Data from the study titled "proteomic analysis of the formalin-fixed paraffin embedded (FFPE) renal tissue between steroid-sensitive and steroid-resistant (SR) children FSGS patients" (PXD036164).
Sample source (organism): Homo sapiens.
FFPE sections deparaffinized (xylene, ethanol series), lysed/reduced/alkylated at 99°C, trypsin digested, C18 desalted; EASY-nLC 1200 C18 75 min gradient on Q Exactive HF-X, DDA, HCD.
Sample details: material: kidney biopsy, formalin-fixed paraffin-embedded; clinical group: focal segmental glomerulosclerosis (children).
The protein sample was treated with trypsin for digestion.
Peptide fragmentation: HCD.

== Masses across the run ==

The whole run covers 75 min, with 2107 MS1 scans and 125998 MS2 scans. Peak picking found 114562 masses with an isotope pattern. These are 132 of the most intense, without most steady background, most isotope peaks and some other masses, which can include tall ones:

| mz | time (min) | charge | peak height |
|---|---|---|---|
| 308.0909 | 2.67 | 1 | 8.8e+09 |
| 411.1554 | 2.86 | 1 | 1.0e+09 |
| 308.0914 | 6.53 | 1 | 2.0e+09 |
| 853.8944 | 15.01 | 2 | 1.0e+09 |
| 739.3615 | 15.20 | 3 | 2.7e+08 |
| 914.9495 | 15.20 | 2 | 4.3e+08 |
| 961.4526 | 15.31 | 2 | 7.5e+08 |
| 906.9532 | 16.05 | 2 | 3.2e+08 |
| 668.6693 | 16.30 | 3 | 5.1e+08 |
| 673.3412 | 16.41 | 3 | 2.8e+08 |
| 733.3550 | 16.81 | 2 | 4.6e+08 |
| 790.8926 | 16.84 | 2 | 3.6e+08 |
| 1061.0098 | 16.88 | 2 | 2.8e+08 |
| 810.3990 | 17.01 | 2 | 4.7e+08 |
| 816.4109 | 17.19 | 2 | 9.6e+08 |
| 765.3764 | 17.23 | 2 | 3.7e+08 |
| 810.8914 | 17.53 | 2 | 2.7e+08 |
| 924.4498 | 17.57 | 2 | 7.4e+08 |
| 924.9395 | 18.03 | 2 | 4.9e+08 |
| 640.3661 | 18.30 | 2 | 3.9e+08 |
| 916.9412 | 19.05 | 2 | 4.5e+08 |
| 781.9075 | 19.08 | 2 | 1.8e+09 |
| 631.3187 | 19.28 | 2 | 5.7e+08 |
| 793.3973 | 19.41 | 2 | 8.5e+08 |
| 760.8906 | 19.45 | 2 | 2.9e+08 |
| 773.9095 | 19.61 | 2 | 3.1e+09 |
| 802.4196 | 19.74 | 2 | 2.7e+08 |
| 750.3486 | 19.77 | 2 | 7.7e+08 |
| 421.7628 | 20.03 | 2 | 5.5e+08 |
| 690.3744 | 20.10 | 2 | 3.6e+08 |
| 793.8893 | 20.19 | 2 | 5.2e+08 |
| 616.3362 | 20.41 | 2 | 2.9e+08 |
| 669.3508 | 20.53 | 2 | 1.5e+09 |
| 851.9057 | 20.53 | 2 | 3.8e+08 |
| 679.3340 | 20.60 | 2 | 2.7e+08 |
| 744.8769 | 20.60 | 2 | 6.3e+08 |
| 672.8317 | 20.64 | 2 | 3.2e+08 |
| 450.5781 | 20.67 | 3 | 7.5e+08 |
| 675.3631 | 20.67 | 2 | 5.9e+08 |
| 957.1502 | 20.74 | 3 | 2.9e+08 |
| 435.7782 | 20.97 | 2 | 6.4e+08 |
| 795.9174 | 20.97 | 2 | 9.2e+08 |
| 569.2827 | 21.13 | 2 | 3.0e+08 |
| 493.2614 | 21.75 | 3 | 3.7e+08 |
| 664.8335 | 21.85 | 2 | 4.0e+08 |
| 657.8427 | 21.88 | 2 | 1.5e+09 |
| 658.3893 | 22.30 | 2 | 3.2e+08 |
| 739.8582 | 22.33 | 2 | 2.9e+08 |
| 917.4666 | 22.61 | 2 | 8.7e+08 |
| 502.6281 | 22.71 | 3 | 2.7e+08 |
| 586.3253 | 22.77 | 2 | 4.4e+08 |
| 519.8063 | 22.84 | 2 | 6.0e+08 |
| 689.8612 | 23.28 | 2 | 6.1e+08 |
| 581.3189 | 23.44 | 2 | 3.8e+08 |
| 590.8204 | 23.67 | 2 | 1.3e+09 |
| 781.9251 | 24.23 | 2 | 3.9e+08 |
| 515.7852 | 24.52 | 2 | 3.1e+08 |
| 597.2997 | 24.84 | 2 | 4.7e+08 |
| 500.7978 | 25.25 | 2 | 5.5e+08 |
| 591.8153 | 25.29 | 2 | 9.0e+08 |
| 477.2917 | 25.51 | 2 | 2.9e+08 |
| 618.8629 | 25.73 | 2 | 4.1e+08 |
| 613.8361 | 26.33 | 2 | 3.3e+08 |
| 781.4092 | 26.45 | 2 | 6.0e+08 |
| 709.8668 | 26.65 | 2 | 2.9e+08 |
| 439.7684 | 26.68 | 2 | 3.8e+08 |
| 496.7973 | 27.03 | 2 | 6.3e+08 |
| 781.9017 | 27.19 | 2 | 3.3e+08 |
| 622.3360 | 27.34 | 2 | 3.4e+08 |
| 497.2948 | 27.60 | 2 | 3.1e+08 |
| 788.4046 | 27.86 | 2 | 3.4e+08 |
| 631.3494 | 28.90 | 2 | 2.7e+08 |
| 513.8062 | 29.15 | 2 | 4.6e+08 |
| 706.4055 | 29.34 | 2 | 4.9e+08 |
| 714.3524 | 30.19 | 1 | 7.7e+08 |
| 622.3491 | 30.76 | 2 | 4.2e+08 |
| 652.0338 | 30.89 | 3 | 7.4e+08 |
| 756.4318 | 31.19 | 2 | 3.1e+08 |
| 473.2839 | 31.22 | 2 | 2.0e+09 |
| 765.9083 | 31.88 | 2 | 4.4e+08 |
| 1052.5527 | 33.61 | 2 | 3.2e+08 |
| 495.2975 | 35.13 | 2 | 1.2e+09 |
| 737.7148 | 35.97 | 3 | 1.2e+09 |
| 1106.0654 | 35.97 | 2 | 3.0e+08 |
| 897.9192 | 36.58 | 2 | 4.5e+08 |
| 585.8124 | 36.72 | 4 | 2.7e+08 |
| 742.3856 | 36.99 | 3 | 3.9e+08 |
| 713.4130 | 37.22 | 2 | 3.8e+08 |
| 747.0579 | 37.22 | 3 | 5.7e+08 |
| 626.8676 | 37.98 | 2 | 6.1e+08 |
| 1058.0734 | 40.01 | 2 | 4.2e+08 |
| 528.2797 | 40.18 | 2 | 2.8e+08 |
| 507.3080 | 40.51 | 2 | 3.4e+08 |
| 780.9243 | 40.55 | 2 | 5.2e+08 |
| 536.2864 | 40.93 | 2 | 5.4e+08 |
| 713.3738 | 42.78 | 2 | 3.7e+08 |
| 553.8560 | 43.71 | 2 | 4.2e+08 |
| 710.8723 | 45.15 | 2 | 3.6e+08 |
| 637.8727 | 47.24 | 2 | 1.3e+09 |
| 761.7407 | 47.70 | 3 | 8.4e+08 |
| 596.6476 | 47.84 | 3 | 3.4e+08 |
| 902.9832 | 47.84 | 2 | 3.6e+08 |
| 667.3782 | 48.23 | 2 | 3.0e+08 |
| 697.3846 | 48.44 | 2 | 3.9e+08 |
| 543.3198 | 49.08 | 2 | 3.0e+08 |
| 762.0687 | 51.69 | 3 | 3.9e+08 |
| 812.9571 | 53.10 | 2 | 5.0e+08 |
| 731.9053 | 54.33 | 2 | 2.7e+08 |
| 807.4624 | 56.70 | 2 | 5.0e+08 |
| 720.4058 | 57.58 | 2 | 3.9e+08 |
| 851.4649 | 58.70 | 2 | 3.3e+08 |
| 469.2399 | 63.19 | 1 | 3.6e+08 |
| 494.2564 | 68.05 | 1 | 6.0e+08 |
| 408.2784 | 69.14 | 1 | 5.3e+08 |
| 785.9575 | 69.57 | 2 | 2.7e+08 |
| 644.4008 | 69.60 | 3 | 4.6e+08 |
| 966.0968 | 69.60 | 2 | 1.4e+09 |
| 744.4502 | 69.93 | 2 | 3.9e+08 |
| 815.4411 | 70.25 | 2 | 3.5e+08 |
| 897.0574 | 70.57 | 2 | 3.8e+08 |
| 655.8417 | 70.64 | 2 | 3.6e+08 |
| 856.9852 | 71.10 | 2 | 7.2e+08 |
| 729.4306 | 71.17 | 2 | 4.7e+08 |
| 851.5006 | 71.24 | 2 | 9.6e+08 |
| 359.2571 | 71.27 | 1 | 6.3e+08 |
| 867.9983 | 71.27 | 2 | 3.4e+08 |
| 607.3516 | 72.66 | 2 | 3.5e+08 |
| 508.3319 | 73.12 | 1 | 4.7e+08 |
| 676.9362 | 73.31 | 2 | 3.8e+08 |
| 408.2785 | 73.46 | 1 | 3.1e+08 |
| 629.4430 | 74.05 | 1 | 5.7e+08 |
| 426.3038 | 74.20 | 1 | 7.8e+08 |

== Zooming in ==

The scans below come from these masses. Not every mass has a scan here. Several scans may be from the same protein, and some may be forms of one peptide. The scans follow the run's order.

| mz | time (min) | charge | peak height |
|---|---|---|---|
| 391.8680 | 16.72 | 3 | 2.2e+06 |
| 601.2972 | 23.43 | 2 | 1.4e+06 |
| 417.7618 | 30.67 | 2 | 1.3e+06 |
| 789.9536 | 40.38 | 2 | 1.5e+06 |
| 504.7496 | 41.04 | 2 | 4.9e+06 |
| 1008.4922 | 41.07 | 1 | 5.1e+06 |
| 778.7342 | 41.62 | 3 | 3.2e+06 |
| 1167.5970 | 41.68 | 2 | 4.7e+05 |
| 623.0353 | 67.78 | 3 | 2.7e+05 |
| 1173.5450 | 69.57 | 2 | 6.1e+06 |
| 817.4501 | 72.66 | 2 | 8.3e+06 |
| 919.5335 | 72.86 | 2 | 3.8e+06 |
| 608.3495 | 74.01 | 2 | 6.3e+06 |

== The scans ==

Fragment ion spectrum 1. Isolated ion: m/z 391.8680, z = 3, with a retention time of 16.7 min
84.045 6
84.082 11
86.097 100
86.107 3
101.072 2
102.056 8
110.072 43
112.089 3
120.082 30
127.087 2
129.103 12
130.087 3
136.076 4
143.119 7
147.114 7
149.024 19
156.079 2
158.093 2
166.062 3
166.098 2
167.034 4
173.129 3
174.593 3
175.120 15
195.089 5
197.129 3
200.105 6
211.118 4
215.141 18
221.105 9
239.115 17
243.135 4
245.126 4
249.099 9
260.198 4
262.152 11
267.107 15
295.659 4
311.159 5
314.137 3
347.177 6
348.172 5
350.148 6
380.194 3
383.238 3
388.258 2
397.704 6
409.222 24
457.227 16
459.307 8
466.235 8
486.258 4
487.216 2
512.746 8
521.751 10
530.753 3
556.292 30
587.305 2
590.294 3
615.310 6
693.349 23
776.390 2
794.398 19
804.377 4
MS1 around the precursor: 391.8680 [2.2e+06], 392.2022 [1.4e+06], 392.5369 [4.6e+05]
Peak labels: {"175.12": "y1", "262.15": "y2", "409.22": "y3", "556.29": "y4", "693.35": "y5", "347.18": "y5 2+", "794.40": "y6", "397.70": "y6 2+", "466.24": "y7 2+", "311.16": "y7 3+", "530.75": "y8 2+", "243.14": "b2", "380.19": "b3", "158.09": "y1-NH3", "245.13": "y2-NH3", "776.39": "y6-H2O", "457.23": "y7-H2O 2+", "521.75": "y8-H2O 2+", "215.14": "a2", "211.12": "internal HT-CO", "221.11": "internal HT-H2O", "239.12": "internal HT", "84.05": "E-H2O immonium", "86.10": "L/I immonium", "102.06": "E immonium", "110.07": "H immonium", "112.09": "R-NH3 immonium", "120.08": "F immonium"}
Proposed sequence: LEHTHFFSR
P(correct): 0.99
Close rivals: none close
From: Ester hydrolase C11orf54 (C11orf54, Q9H0W9)

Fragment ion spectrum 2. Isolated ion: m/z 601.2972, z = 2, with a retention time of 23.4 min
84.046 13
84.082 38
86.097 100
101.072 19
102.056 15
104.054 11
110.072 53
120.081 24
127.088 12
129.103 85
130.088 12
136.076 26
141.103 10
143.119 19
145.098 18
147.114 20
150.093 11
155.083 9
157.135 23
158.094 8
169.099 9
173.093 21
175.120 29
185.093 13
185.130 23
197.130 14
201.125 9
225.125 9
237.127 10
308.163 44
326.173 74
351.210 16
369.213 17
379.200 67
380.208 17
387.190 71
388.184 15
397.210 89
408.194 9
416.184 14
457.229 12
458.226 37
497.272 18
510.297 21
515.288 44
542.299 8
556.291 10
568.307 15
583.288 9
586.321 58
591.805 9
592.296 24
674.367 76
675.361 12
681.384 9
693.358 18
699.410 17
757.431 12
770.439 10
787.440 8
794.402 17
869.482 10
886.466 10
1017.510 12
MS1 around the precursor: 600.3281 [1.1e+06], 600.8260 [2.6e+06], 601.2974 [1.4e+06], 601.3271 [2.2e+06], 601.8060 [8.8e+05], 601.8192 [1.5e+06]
Peak labels: none
Proposed sequence: unassigned

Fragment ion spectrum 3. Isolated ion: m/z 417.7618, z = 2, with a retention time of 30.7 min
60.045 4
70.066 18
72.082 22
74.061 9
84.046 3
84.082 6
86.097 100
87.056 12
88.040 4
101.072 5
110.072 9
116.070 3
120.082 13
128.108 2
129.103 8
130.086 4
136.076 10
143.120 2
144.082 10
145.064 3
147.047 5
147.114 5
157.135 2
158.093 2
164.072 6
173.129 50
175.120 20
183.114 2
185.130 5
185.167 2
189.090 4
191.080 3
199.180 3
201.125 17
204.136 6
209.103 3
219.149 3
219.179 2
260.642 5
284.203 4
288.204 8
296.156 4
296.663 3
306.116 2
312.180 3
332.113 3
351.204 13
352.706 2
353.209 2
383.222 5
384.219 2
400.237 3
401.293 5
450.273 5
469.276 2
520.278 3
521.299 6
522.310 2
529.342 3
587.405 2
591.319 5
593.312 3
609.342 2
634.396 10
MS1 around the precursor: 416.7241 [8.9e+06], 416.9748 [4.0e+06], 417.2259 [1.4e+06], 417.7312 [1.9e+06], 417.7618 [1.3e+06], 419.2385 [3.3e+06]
Peak labels: {"147.11": "y1", "204.14": "y2", "351.20": "y3", "450.27": "y4", "634.40": "y6", "201.13": "b2", "129.10": "y1-H2O", "130.09": "y1-NH3", "183.11": "b2-H2O", "74.06": "a1", "173.13": "a2", "157.14": "internal LA-CO", "185.13": "internal LA", "72.08": "V immonium", "84.08": "K-NH3 immonium", "86.10": "L/I immonium", "120.08": "F immonium"}
Proposed sequence: TVLAVFGK
P(correct): 0.99
Close rivals: none close
From: Organic anion transporter 3 (SLC22A8, Q8TCC7)

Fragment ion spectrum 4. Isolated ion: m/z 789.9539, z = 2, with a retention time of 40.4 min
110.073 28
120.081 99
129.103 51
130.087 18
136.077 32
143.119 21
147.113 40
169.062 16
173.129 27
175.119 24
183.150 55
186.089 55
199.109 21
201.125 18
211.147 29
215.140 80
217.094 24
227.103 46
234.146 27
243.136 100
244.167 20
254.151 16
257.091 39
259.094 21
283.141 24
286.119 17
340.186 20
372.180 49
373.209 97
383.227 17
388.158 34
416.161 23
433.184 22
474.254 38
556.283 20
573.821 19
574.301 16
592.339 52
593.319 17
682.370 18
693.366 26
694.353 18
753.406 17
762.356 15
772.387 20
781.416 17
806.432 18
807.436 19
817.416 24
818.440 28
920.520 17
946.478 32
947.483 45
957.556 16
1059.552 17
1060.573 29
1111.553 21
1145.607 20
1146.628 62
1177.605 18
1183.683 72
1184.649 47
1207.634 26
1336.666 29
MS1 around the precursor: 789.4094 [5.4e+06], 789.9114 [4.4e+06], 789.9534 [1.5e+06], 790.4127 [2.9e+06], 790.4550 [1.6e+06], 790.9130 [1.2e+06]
Peak labels: {"147.11": "y1", "957.56": "y9", "1183.68": "y11", "592.34": "y11 2+", "186.09": "b2", "283.14": "b3", "129.10": "y1-H2O", "130.09": "y1-NH3", "169.06": "b2-NH3", "818.44": "b8-H2O", "947.48": "b9-NH3", "1060.57": "b10-NH3"}
Proposed sequence: GQPLPETLQLAVQGK
P(correct): 0.90
Close rivals: none close
From: SWI/SNF-related matrix-associated actin-dependent regulator of chromatin subfamily A member 2 (SMARCA2, P51531)
Probably co-isolated: IEEFLEETLTPEK, 2+, precursor 789.41. Ions: b2 243.14, b3 372.18, y3 373.21, y4 474.25, y8 946.48

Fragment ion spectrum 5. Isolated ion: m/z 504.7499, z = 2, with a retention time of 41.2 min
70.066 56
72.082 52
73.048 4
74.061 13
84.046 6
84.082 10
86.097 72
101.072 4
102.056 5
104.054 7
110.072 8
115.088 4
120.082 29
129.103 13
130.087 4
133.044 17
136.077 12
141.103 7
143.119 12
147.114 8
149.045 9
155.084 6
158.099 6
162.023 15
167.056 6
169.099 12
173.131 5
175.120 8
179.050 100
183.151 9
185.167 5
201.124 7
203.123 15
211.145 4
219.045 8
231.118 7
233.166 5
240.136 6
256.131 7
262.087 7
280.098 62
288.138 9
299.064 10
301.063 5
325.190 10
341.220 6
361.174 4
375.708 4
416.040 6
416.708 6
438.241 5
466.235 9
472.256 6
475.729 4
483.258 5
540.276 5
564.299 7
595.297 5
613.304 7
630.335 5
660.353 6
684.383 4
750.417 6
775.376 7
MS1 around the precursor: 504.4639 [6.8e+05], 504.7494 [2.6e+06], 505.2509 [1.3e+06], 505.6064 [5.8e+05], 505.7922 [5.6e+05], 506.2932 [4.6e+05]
Peak labels: {"179.05": "y1", "280.10": "y2", "256.13": "b3", "483.26": "b5", "630.34": "b6", "262.09": "y2-H2O", "466.24": "b5-NH3", "613.30": "b6-NH3", "74.06": "a1", "155.08": "internal GP", "173.13": "internal VT-CO", "183.15": "internal PL-CO", "201.12": "internal VT", "211.15": "internal PL", "325.19": "internal PLN", "472.26": "internal PLNF", "70.07": "P immonium", "72.08": "V immonium", "86.10": "L/I immonium", "120.08": "F immonium", "133.04": "C(cam) immonium"}
Proposed sequence: TGPLNFVTC(cam)
P(correct): 0.99
Close rivals: none close
From: Ester hydrolase C11orf54 (C11orf54, Q9H0W9)

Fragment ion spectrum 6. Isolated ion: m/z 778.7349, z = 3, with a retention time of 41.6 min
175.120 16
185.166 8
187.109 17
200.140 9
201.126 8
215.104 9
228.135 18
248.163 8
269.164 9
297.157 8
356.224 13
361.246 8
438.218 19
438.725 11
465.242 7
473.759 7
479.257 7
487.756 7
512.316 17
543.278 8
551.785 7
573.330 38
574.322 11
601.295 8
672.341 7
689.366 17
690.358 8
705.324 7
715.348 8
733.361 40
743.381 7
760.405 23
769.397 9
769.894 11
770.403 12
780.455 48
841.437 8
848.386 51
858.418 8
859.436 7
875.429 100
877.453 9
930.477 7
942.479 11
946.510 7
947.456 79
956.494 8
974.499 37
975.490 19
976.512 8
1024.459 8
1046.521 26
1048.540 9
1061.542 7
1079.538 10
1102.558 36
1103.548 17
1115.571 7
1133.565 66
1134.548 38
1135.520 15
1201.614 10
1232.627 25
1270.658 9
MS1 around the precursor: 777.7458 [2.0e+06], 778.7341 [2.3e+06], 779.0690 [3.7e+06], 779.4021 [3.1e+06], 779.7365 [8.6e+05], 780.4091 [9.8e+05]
Peak labels: {"248.16": "y2", "361.25": "y3", "573.33": "y5", "733.36": "y6", "848.39": "y7", "947.46": "y8", "1046.52": "y9", "1133.57": "y10", "1232.63": "y11", "689.37": "b6", "760.41": "b7", "875.43": "b8", "438.22": "b8 2+", "974.50": "b9", "487.76": "b9 2+", "1102.56": "b10", "551.79": "b10 2+", "1201.61": "b11", "715.35": "y6-H2O", "672.34": "b6-NH3", "743.38": "b7-NH3", "858.42": "b8-NH3", "956.49": "b9-H2O", "543.28": "b10-NH3 2+", "1270.66": "b12-H2O", "946.51": "a9", "187.11": "internal VS", "200.14": "internal VQ-CO", "215.10": "internal DV", "228.14": "internal VQ"}
Proposed sequence: GLK(me)DNFADVQVSVVDC(cam)PDLTK
P(correct): 0.65
Close rivals: GLKD(me)NFADVQVSVVDC(cam)PDLTK [0.20]; another sequence or form [0.15]
The doubt is over which residue is modified.
From: Ester hydrolase C11orf54 (C11orf54, Q9H0W9)

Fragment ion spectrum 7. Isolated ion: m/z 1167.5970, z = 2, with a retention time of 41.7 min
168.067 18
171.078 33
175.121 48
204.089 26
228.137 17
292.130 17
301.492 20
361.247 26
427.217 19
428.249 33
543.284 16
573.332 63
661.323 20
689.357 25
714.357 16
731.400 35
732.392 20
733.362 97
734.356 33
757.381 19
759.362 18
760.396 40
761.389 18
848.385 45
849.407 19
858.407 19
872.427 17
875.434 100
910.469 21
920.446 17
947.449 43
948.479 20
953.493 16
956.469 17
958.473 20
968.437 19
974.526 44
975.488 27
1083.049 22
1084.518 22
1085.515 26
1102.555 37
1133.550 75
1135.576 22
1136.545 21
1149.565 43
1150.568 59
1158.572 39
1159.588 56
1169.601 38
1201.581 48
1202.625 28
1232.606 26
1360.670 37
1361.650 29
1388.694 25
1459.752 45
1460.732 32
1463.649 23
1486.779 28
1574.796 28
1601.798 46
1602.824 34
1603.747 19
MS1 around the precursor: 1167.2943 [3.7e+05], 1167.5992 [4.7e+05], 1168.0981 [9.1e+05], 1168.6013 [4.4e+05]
Peak labels: {"361.25": "y3", "573.33": "y5", "733.36": "y6", "848.39": "y7", "947.45": "y8", "1133.55": "y10", "1232.61": "y11", "1360.67": "y12", "1459.75": "y13", "1574.80": "y14", "428.25": "b4", "689.36": "b6", "760.40": "b7", "875.43": "b8", "1102.56": "b10", "1486.78": "b14", "1601.80": "b15", "858.41": "b8-NH3", "956.47": "b9-H2O", "1085.52": "b10-NH3", "872.43": "b16-H2O 2+", "1158.57": "p-H2O 2+", "427.22": "internal PDLT"}
Proposed sequence: GLK(me)DNFADVQVSVVDC(cam)PDLTK
P(correct): 0.70
Close rivals: GLKD(me)NFADVQVSVVDC(cam)PDLTK [0.15]; another sequence or form [0.15]
The doubt is over which residue is modified.
From: Ester hydrolase C11orf54 (C11orf54, Q9H0W9)

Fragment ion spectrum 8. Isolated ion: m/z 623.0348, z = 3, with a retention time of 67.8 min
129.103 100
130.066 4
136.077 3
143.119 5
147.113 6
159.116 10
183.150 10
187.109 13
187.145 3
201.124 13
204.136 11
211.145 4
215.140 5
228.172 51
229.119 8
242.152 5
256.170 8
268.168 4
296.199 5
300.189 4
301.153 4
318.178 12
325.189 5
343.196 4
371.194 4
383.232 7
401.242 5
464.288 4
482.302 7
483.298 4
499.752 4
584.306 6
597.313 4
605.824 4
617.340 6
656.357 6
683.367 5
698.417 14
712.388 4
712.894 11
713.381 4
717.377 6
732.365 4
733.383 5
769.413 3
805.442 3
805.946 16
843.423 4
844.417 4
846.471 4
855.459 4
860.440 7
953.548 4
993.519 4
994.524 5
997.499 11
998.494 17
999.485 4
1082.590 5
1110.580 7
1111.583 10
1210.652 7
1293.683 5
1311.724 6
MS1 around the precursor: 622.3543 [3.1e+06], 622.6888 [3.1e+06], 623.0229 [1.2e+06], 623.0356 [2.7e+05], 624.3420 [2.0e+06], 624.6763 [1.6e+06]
Peak labels: {"147.11": "y1", "698.42": "y6", "242.15": "b2", "371.19": "b3", "584.31": "b6", "683.37": "b7", "129.10": "y1-H2O", "143.12": "a1", "343.20": "a3", "617.34": "p-NH3 3+", "136.08": "Y immonium"}
Proposed sequence: (cam)-IAEVGGVPYLLPLVNQK
P(correct): 0.40
Close rivals: another sequence or form [0.60]
From: Ester hydrolase C11orf54 (C11orf54, Q9H0W9), if the peptide is right

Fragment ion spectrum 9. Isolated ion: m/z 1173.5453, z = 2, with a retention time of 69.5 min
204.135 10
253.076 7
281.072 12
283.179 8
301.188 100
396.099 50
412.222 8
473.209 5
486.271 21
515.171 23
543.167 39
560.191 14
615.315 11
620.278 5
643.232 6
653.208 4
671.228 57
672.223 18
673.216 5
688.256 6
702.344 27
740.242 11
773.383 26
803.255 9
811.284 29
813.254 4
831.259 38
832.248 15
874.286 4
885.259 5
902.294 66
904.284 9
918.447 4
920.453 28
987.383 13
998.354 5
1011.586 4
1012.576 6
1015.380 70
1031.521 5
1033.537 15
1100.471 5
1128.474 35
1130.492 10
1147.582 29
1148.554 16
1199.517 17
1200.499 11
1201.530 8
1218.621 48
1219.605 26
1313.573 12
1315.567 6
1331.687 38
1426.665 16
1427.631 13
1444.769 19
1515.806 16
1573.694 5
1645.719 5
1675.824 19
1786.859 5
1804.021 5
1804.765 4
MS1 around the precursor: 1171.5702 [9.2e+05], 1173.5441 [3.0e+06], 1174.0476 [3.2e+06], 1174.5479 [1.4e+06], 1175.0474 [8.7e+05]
Peak labels: {"204.14": "y2", "301.19": "y3", "486.27": "y5", "615.32": "y6", "702.34": "y7", "773.38": "y8", "920.45": "y9", "1033.54": "y10", "1147.58": "y11", "1218.62": "y12", "1331.69": "y13", "1444.77": "y14", "1515.81": "y15", "281.07": "b2", "396.10": "b3", "543.17": "b4", "671.23": "b5", "831.26": "b6", "902.29": "b7", "1015.38": "b8", "1128.47": "b9", "1199.52": "b10", "1573.69": "b13", "283.18": "y3-H2O", "412.22": "y4-NH3", "653.21": "b5-H2O", "813.25": "b6-H2O", "885.26": "b7-NH3", "998.35": "b8-NH3", "253.08": "a2", "515.17": "a4", "643.23": "a5", "987.38": "a8", "1100.47": "a9"}
Proposed sequence: C(pyrocam)HDFQC(cam)ALLANLFASEGQPGK
P(correct): 0.75
Close rivals: another sequence or form [0.25]
From: Ester hydrolase C11orf54 (C11orf54, Q9H0W9), if the peptide is right

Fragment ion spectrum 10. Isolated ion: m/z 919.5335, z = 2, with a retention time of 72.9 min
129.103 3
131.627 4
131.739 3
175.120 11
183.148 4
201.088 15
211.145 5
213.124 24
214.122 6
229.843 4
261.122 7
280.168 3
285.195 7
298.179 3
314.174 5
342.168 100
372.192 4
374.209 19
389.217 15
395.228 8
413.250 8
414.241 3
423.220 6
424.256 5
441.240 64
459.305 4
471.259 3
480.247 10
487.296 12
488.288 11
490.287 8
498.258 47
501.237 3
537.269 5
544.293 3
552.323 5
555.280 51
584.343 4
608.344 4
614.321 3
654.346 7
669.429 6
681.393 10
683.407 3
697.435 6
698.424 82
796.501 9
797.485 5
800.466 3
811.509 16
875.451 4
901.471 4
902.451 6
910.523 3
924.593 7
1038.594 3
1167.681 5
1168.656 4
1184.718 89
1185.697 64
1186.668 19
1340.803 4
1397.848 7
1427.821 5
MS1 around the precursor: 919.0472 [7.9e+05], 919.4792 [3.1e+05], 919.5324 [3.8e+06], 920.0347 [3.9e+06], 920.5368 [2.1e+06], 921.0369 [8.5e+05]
Peak labels: {"389.22": "y3", "488.29": "y4", "698.42": "y6", "811.51": "y7", "924.59": "y8", "1184.72": "y10", "1340.80": "y12", "213.12": "b2", "342.17": "b3", "441.24": "b4", "498.26": "b5", "555.28": "b6", "654.35": "b7", "129.10": "y1-H2O", "372.19": "y3-NH3", "471.26": "y4-NH3", "584.34": "y5-NH3", "681.39": "y6-NH3", "1167.68": "y10-NH3", "480.25": "b5-H2O", "537.27": "b6-H2O", "314.17": "a3", "910.52": "p-H2O 2+", "183.15": "internal LP-CO", "201.09": "internal AE", "211.15": "internal LP", "214.12": "internal VN", "374.21": "internal PYL", "424.26": "internal PLVN", "487.30": "internal PYLL", "697.44": "internal PYLLPL"}
Proposed sequence: (fo)-IAEVGGVPYLLPLVNQK
P(correct): 0.90
Close rivals: none close
From: Ester hydrolase C11orf54 (C11orf54, Q9H0W9)

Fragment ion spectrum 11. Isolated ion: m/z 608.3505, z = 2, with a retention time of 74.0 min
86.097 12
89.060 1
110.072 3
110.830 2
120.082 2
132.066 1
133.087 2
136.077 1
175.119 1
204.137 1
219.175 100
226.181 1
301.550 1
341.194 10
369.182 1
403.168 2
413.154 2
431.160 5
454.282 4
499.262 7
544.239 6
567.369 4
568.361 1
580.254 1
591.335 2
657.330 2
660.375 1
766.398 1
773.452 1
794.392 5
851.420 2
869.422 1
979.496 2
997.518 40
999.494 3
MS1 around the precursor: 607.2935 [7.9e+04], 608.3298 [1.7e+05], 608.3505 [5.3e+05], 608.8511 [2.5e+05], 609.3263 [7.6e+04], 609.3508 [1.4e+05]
Peak labels: {"204.14": "y2", "341.19": "y3", "454.28": "y4", "567.37": "y5", "86.10": "L/I immonium", "110.07": "H immonium", "136.08": "Y immonium"}
Proposed sequence: YRDTLILHGK
P(correct): 0.90
Close rivals: none close
From: Serine/threonine-protein kinase Nek4 (NEK4, P51957)

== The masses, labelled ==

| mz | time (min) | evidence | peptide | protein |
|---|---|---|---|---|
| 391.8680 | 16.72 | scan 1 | LEHTHFFSR | C11orf54 |
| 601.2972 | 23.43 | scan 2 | not assigned | - |
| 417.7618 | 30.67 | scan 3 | TVLAVFGK | SLC22A8 |
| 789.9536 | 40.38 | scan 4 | GQPLPETLQLAVQGK | SMARCA2 |
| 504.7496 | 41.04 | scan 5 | TGPLNFVTC(cam) | C11orf54 |
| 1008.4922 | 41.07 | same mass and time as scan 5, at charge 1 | TGPLNFVTC(cam) | C11orf54 |
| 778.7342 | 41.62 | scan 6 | GLK(me)DNFADVQVSVVDC(cam)PDLTK (site uncertain) | C11orf54 |
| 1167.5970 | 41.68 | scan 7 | GLK(me)DNFADVQVSVVDC(cam)PDLTK (site uncertain) | C11orf54 |
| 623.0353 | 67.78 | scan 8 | (cam)-IAEVGGVPYLLPLVNQK (only a guess) | C11orf54, if the peptide is right |
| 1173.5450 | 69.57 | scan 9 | C(pyrocam)HDFQC(cam)ALLANLFASEGQPGK (uncertain) | C11orf54, if the peptide is right |
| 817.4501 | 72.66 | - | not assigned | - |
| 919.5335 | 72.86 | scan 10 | (fo)-IAEVGGVPYLLPLVNQK | C11orf54 |
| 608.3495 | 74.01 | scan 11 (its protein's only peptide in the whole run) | YRDTLILHGK | NEK4 (rests on one peptide) |

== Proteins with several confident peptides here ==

- Scans 1, 5, 6, 7 and 10: 4 peptides of Ester hydrolase C11orf54 (C11orf54, Q9H0W9). These scans cover residues 23-43, 59-75, 179-187 and 264-272 of its 315 residues. Scans 8 and 9 may belong here too.